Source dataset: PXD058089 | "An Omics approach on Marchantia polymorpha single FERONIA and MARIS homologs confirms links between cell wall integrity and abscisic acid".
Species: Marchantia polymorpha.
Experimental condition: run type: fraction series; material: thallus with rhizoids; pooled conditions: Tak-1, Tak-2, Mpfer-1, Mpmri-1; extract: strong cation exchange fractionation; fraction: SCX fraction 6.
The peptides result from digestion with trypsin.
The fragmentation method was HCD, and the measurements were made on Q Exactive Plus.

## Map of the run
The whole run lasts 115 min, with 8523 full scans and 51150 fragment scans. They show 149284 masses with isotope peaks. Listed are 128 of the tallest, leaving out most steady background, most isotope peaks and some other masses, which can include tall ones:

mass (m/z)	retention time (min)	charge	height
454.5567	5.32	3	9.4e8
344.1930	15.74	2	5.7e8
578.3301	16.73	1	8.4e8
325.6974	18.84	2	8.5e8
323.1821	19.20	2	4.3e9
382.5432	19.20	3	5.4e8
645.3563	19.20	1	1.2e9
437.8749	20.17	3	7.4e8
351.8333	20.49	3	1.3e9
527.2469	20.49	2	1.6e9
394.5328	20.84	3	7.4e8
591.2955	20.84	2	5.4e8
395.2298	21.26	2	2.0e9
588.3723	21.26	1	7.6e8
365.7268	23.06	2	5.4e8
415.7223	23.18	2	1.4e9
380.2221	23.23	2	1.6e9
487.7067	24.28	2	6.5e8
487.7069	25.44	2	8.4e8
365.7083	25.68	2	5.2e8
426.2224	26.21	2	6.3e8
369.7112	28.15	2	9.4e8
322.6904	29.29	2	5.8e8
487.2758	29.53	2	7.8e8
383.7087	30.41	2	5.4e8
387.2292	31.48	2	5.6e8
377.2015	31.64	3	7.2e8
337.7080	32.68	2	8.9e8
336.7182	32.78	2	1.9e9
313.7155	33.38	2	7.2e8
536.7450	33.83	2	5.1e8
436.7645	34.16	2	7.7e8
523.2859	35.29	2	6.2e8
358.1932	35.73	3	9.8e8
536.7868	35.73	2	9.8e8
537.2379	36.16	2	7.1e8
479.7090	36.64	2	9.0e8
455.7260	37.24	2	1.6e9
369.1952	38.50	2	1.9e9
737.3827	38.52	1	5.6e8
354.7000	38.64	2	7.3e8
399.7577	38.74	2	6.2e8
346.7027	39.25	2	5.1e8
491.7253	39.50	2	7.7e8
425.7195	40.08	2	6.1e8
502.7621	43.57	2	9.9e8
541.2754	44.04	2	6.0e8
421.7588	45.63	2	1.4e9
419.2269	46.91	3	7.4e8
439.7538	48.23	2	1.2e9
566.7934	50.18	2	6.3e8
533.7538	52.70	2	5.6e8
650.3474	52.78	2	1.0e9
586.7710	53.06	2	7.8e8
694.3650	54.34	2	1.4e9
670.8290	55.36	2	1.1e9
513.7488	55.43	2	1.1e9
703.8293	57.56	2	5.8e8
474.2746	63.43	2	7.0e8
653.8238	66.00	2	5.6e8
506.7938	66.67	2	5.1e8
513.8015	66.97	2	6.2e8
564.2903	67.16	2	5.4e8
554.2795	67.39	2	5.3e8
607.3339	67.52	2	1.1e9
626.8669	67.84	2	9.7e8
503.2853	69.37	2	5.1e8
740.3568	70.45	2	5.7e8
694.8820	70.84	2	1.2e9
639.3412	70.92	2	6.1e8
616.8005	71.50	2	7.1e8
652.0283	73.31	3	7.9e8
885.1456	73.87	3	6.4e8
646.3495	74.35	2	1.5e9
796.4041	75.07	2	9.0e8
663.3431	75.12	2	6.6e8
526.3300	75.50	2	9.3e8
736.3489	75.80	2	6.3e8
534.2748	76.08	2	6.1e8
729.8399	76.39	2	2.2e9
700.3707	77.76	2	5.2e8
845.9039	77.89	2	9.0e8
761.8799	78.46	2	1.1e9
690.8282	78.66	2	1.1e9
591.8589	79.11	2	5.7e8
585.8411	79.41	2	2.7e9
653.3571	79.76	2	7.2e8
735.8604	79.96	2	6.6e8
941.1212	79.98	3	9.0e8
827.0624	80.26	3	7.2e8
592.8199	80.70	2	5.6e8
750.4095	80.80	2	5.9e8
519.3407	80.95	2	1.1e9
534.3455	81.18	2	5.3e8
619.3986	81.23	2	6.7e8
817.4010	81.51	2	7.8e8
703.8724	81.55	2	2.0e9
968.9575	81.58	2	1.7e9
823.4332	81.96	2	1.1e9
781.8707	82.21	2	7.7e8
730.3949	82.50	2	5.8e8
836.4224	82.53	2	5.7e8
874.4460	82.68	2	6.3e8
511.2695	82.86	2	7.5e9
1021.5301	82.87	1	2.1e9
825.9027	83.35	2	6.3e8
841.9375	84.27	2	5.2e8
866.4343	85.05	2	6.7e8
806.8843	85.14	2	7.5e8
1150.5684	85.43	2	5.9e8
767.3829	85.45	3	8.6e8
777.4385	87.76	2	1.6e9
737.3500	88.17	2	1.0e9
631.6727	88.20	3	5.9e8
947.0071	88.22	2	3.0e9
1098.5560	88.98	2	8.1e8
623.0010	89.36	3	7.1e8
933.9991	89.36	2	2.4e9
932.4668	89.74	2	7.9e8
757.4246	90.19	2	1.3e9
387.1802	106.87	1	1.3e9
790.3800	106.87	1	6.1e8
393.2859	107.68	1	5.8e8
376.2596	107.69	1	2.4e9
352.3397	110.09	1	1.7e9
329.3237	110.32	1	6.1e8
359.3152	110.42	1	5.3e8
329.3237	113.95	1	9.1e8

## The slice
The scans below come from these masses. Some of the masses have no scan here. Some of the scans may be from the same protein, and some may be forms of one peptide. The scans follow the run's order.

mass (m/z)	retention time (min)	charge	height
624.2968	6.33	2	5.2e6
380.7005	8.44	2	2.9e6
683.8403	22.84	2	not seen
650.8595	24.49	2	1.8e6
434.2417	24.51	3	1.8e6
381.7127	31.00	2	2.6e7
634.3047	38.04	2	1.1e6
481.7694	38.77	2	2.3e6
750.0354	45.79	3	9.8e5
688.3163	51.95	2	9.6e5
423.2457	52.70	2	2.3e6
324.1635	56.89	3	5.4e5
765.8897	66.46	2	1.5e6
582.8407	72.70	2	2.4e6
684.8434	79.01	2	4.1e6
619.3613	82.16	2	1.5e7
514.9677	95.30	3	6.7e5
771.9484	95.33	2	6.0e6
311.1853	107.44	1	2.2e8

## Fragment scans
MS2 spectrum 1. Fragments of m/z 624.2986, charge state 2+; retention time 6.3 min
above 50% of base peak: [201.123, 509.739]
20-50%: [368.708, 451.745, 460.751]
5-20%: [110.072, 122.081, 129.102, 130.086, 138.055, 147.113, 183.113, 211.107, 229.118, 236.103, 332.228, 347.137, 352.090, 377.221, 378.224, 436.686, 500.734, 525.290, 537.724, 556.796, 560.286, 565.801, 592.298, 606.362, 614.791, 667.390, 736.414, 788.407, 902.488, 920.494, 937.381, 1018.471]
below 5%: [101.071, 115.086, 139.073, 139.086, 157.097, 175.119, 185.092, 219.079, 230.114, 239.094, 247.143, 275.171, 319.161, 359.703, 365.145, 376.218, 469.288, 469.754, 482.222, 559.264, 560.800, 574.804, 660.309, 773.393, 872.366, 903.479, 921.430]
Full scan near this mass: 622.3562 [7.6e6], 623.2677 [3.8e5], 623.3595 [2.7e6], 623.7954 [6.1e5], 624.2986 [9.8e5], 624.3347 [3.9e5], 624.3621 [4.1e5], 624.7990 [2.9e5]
Assignments:
147.113 → y1
129.102 → y1-H2O
592.298 → prec-CH4SO++
110.072 → immonium H
130.086 → y1-NH3
347.137 → b3
559.264 → y4
101.071 → immonium Q
660.309 → y5
219.079 → b2
773.393 → y6
Assignment: AM[+15.9949]QQLTHQM[+15.9949]K (confidence 90%)

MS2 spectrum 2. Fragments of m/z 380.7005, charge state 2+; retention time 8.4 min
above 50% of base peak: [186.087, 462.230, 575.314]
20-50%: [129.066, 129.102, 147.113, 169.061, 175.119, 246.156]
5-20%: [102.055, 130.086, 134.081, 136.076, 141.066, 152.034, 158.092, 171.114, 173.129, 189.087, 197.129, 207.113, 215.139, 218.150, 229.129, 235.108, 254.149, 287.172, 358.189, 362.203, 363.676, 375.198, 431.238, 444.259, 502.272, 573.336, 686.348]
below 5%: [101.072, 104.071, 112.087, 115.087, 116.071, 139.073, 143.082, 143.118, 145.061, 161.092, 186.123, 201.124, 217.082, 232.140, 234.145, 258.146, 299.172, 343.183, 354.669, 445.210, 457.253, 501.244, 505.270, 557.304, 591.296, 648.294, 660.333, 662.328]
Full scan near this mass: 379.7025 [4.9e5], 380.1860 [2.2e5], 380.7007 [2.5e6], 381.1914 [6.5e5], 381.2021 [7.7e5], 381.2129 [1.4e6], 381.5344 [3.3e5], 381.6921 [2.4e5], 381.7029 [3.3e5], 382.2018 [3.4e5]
Assignments:
575.314 → y5
186.087 → b2
462.230 → y4
246.156 → y2
169.061 → b2-NH3
175.119 → y1
375.198 → y3
102.055 → immonium E
158.092 → a2
686.348 → y6-NH3
229.129 → y2-NH3
173.129 → int. LS-CO
189.087 → int. SE-CO
343.183 → y6-H2O++
557.304 → y5-H2O
101.072 → immonium Q
201.124 → int. LS
299.172 → b3
217.082 → int. SE
112.087 → immonium R-NH3
Assignment: GQLSEAR (confidence 90%)

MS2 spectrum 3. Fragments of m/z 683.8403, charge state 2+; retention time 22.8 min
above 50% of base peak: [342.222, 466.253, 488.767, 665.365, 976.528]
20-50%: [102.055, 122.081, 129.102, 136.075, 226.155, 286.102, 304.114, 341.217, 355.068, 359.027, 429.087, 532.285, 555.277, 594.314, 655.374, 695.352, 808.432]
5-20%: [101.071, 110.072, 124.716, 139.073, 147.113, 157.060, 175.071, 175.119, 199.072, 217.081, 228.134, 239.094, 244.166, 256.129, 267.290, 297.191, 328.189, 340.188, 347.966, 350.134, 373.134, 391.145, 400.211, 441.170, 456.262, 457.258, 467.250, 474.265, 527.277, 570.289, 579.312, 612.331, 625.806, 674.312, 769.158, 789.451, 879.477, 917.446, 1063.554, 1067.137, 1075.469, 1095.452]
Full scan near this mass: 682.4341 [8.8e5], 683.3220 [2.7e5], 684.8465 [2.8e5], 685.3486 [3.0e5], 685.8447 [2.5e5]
Assignments:
976.528 → y9
488.767 → y9++
466.253 → y4
695.352 → y6
808.432 → y7
286.102 → b3-H2O
304.114 → b3
532.285 → y10++
594.314 → y5
102.055 → immonium E
175.119 → y1
879.477 → y8
1063.554 → y10
373.134 → b4-H2O
391.145 → b4
101.071 → immonium Q
110.072 → immonium H
175.071 → b2
256.129 → int. SPA
157.060 → b2-H2O
Assignment: SSESPALTQPHGR (confidence 99%)

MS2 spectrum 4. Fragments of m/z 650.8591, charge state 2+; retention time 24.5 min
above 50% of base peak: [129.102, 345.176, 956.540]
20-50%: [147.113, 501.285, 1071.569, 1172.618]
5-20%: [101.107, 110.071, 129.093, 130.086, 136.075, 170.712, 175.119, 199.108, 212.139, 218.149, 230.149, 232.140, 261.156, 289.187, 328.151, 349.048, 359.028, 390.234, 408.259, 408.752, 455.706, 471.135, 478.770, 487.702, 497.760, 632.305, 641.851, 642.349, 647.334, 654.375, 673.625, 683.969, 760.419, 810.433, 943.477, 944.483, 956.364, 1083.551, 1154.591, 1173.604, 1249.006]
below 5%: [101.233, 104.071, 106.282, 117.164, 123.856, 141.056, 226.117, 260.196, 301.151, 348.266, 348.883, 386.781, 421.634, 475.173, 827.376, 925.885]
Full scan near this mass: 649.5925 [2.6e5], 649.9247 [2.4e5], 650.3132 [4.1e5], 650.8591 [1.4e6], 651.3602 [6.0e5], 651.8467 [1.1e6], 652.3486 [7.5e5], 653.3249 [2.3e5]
Assignments:
129.102 → y1-H2O
956.540 → y9
345.176 → b3
1172.618 → y11
147.113 → y1
1071.569 → y10
760.419 → y7
647.334 → y6
218.149 → y2
390.234 → y4
130.086 → y1-NH3
642.349 → prec-NH3++
641.851 → prec-H2O++
478.770 → y9++
289.187 → y3
1154.591 → b11
230.149 → b2
497.760 → b9-H2O++
101.107 → a1
1083.551 → b10
328.151 → b3-NH3
654.375 → b6
212.139 → b2-H2O
Assignment: KTDPVIQETAAK (confidence 99%)

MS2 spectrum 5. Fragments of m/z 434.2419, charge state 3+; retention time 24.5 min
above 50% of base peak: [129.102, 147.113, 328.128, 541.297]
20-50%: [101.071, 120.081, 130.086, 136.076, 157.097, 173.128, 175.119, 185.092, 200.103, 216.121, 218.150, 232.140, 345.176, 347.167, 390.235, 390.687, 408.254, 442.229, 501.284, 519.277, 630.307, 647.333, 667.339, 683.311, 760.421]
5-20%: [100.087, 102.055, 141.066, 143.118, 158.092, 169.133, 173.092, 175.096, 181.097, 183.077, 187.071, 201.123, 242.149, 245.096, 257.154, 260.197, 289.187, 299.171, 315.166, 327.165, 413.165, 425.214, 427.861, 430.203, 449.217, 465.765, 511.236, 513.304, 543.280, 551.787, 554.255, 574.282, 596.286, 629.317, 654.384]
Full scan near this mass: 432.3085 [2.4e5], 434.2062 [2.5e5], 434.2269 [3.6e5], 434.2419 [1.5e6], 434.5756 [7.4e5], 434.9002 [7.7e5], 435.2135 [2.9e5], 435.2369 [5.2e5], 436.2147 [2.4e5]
The same neutral mass as scan 4, in a different charge state and at about the same time. Recurring here: that scan's b3, b6, y1, y2, y3, y4, y6 and y7.
Assignments:
541.297 → b5
129.102 → y1-H2O
147.113 → y1
647.333 → y6
630.307 → y6-NH3
519.277 → y5
345.176 → b3
101.071 → immonium Q
442.229 → b4
130.086 → y1-NH3
390.235 → y4
218.150 → y2
760.421 → y7
102.055 → immonium E
654.384 → b6
289.187 → y3
173.092 → b3++
327.165 → b3-H2O
513.304 → a5
315.166 → y6-H2O++
201.123 → y2-NH3
Assignment: KTDPVIQETAAK (confidence 99%)

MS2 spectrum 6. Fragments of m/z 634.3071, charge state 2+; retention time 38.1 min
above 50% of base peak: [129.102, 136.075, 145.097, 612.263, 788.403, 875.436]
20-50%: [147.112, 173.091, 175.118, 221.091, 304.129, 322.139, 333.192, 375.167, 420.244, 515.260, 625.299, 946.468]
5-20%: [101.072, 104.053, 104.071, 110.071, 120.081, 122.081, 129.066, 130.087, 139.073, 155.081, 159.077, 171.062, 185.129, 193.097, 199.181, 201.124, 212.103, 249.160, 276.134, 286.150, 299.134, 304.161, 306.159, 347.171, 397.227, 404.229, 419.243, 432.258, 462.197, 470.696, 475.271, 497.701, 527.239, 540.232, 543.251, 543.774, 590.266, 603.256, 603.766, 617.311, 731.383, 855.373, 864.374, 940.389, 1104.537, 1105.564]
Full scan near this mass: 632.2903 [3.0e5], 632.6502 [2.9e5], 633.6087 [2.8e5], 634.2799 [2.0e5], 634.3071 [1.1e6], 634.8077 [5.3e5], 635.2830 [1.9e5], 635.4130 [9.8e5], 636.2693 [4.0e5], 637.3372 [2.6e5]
Assignments:
875.436 → y9
136.075 → immonium Y
145.097 → int. TA-CO
788.403 → y8
129.102 → y1-H2O
147.112 → y1
322.139 → b3
221.091 → b2
946.468 → y10
333.192 → y2
173.091 → int. TA
304.129 → b3-H2O
375.167 → b4-H2O
515.260 → y11-H2O++
625.299 → prec-H2O++
731.383 → y7
130.087 → y1-NH3
159.077 → int. GT
101.072 → immonium Q
1104.537 → y12
543.774 → y12-H2O++
864.374 → b10
462.197 → b5-H2O
404.229 → y3
129.066 → int. GA
155.081 → int. TA-H2O
193.097 → a2
Assignment: YGTASGGAQAAWK (confidence 99%)

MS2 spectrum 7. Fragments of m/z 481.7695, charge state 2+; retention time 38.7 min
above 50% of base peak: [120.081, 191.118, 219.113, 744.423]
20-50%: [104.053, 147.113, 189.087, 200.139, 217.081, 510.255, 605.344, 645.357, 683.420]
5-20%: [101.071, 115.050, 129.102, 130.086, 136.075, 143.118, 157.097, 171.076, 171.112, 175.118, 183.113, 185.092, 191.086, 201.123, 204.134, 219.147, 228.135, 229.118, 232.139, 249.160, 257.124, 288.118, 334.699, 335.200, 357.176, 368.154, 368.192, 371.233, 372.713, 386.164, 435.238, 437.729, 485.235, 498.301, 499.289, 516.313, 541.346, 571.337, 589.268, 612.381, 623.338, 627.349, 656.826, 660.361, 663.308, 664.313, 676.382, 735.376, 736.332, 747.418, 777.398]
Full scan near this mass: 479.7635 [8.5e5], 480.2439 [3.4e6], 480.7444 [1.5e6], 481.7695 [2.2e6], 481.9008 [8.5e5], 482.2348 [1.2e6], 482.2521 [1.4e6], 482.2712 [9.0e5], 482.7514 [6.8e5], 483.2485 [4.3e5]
Assignments:
191.118 → a2
120.081 → immonium F
744.423 → y6
219.113 → b2
645.357 → y5
147.113 → y1
129.102 → y1-H2O
516.313 → y4
130.086 → y1-NH3
485.235 → int. VEQQ
201.123 → int. VE-CO
499.289 → y4-NH3
257.124 → int. QQ
386.164 → int. EQQ
101.071 → immonium Q
627.349 → y5-H2O
357.176 → int. VEQ
229.118 → int. VE
498.301 → y4-H2O
372.713 → y6++
368.154 → int. EQQ-H2O
Assignment: AFVEQQIK (confidence 99%)

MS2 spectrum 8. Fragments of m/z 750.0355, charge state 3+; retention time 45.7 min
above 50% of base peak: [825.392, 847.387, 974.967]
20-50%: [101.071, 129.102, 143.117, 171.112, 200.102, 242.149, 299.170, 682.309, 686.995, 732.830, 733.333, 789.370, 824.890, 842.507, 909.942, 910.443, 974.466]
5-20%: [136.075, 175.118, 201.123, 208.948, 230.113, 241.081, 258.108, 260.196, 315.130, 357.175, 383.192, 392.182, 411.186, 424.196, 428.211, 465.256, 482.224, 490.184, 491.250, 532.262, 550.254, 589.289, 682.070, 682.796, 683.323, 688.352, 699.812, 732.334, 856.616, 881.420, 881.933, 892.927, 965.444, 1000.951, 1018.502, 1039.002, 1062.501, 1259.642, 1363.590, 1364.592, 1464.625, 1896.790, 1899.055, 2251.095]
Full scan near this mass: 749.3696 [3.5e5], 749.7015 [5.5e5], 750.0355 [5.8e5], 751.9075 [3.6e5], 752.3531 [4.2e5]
Assignments:
847.387 → y9
825.392 → y17++ M+1
974.967 → y20++ M+1
733.333 → y15++ M+1
910.443 → y19++ M+1
101.071 → immonium Q
732.830 → y15++
789.370 → y16++
909.942 → y19++
824.890 → y17++
143.117 → a2
171.112 → b2
974.466 → y20++
200.102 → int. AQ
299.170 → b3
682.309 → y14++
242.149 → int. GLA
411.186 → b4-NH3
1062.501 → y11
424.196 → y9++
881.420 → y18++
175.118 → y1
258.108 → int. QE
1364.592 → y14 M+1
550.254 → y6
732.334 → y8-H2O
230.113 → int. QE-CO
315.130 → int. QEG
1363.590 → y14
428.211 → b4
Assignment: VAQEGLALTGEDSKPAEGGSSSR with an M+2 precursor (confidence 99%)

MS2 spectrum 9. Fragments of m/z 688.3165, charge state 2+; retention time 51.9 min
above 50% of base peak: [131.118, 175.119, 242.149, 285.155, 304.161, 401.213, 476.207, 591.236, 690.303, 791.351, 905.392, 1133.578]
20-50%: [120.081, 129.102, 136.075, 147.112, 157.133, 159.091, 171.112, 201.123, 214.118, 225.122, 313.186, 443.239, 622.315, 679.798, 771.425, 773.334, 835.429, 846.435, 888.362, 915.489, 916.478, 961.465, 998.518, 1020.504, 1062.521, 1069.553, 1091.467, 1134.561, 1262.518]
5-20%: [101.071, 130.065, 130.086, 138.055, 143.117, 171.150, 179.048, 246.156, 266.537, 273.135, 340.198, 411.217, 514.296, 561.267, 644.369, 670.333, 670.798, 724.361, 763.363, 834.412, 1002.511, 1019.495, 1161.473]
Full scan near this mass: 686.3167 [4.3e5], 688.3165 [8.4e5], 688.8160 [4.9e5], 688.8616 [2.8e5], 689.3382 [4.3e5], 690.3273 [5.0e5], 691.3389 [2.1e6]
Assignments:
905.392 → y8
304.161 → y2
791.351 → y7
476.207 → y4
690.303 → y6
175.119 → y1
285.155 → b3
591.236 → y5
679.798 → prec-NH3++
1091.467 → y9
773.334 → y7-H2O
171.112 → b2
888.362 → y8-NH3
159.091 → immonium W
143.117 → a2
Assignment: LGNWNTVDGDER (confidence 99%)

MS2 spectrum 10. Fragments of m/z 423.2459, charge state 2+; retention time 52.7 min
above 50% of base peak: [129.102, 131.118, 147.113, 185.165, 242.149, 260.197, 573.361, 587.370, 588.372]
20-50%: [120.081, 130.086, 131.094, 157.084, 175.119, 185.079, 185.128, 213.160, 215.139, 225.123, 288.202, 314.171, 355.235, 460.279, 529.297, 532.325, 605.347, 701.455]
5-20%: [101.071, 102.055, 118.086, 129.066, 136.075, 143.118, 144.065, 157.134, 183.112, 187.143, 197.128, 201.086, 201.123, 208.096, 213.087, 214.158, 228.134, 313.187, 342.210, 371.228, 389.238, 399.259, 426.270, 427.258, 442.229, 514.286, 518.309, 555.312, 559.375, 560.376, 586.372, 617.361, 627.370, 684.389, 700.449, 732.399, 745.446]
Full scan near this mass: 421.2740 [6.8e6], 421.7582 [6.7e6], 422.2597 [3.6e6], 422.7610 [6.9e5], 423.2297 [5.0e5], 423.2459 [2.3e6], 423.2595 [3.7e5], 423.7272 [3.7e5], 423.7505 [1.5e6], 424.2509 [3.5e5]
Assignments: none
Assignment: not identified

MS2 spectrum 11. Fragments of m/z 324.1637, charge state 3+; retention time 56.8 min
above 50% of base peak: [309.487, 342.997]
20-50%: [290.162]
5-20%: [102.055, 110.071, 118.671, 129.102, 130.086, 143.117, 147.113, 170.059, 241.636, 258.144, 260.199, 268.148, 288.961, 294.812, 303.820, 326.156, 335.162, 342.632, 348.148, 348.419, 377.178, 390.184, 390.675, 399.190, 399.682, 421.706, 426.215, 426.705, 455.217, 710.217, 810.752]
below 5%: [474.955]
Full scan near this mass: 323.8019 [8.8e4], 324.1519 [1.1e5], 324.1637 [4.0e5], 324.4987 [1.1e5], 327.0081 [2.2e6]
Assignments: none
Assignment: not identified

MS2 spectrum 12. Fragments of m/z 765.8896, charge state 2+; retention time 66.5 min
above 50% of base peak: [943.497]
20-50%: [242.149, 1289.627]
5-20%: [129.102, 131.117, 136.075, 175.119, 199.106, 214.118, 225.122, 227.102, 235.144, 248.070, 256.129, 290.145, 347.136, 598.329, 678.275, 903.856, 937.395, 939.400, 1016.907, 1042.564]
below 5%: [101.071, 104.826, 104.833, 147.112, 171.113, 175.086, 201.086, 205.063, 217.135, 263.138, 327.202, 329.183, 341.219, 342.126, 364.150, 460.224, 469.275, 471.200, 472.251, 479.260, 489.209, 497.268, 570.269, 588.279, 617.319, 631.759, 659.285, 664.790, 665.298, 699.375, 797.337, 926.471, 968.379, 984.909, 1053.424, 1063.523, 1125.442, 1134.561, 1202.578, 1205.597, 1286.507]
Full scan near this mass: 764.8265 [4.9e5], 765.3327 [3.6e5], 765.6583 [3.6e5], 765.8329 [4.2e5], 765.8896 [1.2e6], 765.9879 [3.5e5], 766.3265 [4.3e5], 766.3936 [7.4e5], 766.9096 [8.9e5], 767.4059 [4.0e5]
Assignments:
943.497 → y9
1289.627 → y12
242.149 → b2
175.119 → y1
598.329 → y6
225.122 → b2-NH3
256.129 → int. TGP
1042.564 → y10
199.106 → int. TP
248.070 → int. SC[+57.0215]
347.136 → int. SC[+57.0215]V
1202.578 → b11
329.183 → b3
101.071 → immonium Q
699.375 → y7
489.209 → b4
171.113 → int. TP-CO
471.200 → b4-H2O
588.279 → b5
570.269 → b5-H2O
472.251 → y9++
926.471 → y9-NH3
Assignment: LQSC[+57.0215]VPFTPATGPR (confidence 99%)

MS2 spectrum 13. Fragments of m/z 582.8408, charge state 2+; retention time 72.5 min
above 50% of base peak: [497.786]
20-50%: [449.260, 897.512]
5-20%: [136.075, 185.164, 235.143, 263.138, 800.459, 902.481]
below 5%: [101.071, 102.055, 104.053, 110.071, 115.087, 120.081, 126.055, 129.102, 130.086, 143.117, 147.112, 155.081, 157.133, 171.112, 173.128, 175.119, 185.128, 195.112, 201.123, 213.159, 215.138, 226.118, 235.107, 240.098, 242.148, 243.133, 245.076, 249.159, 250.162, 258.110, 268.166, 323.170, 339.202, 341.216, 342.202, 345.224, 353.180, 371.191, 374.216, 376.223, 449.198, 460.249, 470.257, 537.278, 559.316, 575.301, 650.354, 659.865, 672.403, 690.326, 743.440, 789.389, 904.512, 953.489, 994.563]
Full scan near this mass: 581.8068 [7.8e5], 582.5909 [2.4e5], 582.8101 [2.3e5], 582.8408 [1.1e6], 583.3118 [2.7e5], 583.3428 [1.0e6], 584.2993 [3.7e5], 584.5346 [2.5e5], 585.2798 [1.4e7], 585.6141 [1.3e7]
Assignments:
497.786 → y10++
449.260 → y9++
897.512 → y9
800.459 → y8
185.164 → int. LV-CO
345.224 → y3
143.117 → a2
175.119 → y1
213.159 → int. LV
994.563 → y10
559.316 → y5
171.112 → b2
672.403 → y6
155.081 → int. PG
743.440 → y7
242.148 → int. GAL
226.118 → int. PGA
460.249 → y4
339.202 → int. PGAL
157.133 → int. AL-CO
323.170 → int. PPGA
185.128 → int. AL
341.216 → int. GALV
195.112 → int. PP
268.166 → b3
Assignment: GLPPGALVDVAR (confidence 99%)

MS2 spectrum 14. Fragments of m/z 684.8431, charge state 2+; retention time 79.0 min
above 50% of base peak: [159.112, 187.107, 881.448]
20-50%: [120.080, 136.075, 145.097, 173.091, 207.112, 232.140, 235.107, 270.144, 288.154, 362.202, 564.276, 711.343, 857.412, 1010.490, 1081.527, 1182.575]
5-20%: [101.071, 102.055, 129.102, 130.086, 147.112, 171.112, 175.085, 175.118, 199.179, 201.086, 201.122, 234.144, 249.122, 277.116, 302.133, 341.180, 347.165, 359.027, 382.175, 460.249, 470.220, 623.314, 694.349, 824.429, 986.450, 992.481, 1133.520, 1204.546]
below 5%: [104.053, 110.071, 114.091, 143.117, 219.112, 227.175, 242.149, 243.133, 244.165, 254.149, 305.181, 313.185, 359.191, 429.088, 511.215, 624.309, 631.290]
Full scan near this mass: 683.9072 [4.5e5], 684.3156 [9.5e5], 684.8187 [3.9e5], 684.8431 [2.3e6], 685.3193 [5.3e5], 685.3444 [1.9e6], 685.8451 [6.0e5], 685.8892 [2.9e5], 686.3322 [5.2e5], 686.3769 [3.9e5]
Assignments: none
Assignment: no reliable match

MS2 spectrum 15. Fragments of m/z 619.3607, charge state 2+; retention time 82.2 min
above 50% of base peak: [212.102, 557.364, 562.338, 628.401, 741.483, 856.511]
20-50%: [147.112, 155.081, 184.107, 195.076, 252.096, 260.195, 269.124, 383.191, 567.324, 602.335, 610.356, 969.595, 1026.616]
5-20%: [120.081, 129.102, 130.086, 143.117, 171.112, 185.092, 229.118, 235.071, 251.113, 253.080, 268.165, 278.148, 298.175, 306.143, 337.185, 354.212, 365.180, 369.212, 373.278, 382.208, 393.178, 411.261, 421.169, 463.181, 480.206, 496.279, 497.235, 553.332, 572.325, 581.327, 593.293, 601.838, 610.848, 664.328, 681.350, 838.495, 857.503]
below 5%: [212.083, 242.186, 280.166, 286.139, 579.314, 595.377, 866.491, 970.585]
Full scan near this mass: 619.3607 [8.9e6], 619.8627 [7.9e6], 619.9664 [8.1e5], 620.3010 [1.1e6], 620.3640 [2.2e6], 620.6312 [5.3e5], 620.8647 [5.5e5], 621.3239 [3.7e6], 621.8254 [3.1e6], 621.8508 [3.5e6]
Assignments:
557.364 → y5
562.338 → y11++
856.511 → y8
212.102 → b2
628.401 → y6
741.483 → y7
1026.616 → y10
969.595 → y9
147.112 → y1
269.124 → b3
383.191 → int. PGLD
155.081 → int. PG
195.076 → b2-NH3
610.356 → prec-H2O++
184.107 → a2
260.195 → y2
252.096 → b3-NH3
610.848 → prec-NH3++
129.102 → y1-H2O
143.117 → int. GL-CO
480.206 → b5-NH3
130.086 → y1-NH3
365.180 → b4-NH3
251.113 → b3-H2O
268.165 → int. PGL
382.208 → b4
496.279 → int. PGLDL
298.175 → int. PSL
171.112 → int. GL
664.328 → b7-NH3
411.261 → int. PSLL
681.350 → b7
354.212 → a4
497.235 → b5
593.293 → b6-NH3
373.278 → y3
185.092 → int. PS
838.495 → y8-H2O
229.118 → int. LD
553.332 → y11-H2O++
369.212 → int. LAPS
286.139 → int. GLD
280.166 → int. PSL-H2O
242.186 → y2-H2O
Assignment: NPGLDLAPSLLK (confidence 99%)

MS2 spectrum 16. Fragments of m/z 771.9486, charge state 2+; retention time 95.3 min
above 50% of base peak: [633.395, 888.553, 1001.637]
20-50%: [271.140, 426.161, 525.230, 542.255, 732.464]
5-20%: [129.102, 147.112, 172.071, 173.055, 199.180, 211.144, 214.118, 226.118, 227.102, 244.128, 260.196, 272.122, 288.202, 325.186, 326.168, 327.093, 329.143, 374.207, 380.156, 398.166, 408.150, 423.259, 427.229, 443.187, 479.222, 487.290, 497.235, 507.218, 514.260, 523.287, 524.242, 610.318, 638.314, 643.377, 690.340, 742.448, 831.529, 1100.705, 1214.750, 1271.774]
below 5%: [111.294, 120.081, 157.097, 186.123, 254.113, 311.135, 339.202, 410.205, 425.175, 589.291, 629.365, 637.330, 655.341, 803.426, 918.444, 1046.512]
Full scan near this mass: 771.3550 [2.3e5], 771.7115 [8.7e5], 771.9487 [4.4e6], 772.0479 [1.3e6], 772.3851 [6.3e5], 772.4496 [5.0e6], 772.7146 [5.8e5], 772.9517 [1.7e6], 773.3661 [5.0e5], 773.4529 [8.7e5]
Assignments:
633.395 → y5
1001.637 → y9
888.553 → y8
426.161 → b5-NH3
732.464 → y6
542.255 → b6
525.230 → b6-NH3
271.140 → int. VGN
374.207 → int. PLY
272.122 → b3
423.259 → y3
443.187 → b5
1100.705 → y10
1271.774 → y12
172.071 → int. GN
244.128 → a3
487.290 → int. PLYL
831.529 → y7
260.196 → y2
514.260 → a6
638.314 → b7-NH3
147.112 → y1
129.102 → y1-H2O
211.144 → int. PL
1214.750 → y11
524.242 → b6-H2O
173.055 → b2
329.143 → b4
214.118 → int. NV
655.341 → b7
254.113 → b3-H2O
425.175 → b5-H2O
157.097 → int. GV
311.135 → b4-H2O
186.123 → int. NV-CO
637.330 → b7-H2O
Assignment: DGVGNVLGVVPLYLK (confidence 99%)
Likely co-fragmented peptide: LLGASFFDSDLTGADLTDADLR/3 at m/z 771.71, with y2 288.202, y5 589.291, y6 690.340, y7 803.426, y8 918.444, y10 1046.512

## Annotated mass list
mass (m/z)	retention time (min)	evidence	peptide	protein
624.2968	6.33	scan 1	AM[+15.9949]QQLTHQM[+15.9949]K	Uncharacterized protein (A0A176VH24)
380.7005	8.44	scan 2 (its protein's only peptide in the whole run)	GQLSEAR	Coproporphyrinogen oxidase (A0AAF6B9Q8) (rests on one peptide)
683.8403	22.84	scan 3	SSESPALTQPHGR	GST C-terminal domain-containing protein (A0A176VKD6)
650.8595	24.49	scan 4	KTDPVIQETAAK	Alpha-N-acetylglucosaminidase (A0AAF6BSU9)
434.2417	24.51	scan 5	KTDPVIQETAAK	Alpha-N-acetylglucosaminidase (A0AAF6BSU9)
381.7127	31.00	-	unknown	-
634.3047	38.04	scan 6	YGTASGGAQAAWK	Alpha-N-acetylglucosaminidase (A0AAF6BSU9)
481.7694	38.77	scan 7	AFVEQQIK	Alpha-N-acetylglucosaminidase (A0AAF6BSU9)
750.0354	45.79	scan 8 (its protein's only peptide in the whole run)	VAQEGLALTGEDSKPAEGGSSSR with an M+2 precursor	SURP and G-patch domain-containing protein 1-like protein (A0A176VSC8) (rests on one peptide)
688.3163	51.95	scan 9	LGNWNTVDGDER	Alpha-N-acetylglucosaminidase (A0AAF6BSU9)
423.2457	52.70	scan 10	unknown	-
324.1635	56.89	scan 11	unknown	-
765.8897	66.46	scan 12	LQSC[+57.0215]VPFTPATGPR	Uncharacterized protein (A0A176VH24)
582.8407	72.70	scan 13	GLPPGALVDVAR	GST C-terminal domain-containing protein (A0A176VKD6)
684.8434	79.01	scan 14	unknown	-
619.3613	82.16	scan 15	NPGLDLAPSLLK	GST C-terminal domain-containing protein (A0A176VKD6)
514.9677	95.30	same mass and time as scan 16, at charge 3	DGVGNVLGVVPLYLK	Uncharacterized protein (A0A176VH24)
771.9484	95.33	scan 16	DGVGNVLGVVPLYLK	Uncharacterized protein (A0A176VH24)
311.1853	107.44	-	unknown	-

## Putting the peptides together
- Scans 1, 12 and 16: 3 peptides of Uncharacterized protein (AXG93_3960s1200, A0A176VH24). These scans cover residues 133-147, 175-188 and 207-216 of its 592 residues.
- Scans 3, 13 and 15: 3 peptides of GST C-terminal domain-containing protein (AXG93_1748s1060, A0A176VKD6). These scans cover residues 72-83, 248-259 and 398-410 of its 422 residues.
- Scans 4, 5, 6, 7 and 9: 4 peptides of Alpha-N-acetylglucosaminidase (Mp_6g16860, A0AAF6BSU9). These scans cover residues 41-52, 297-308, 328-335 and 517-529 of its 816 residues.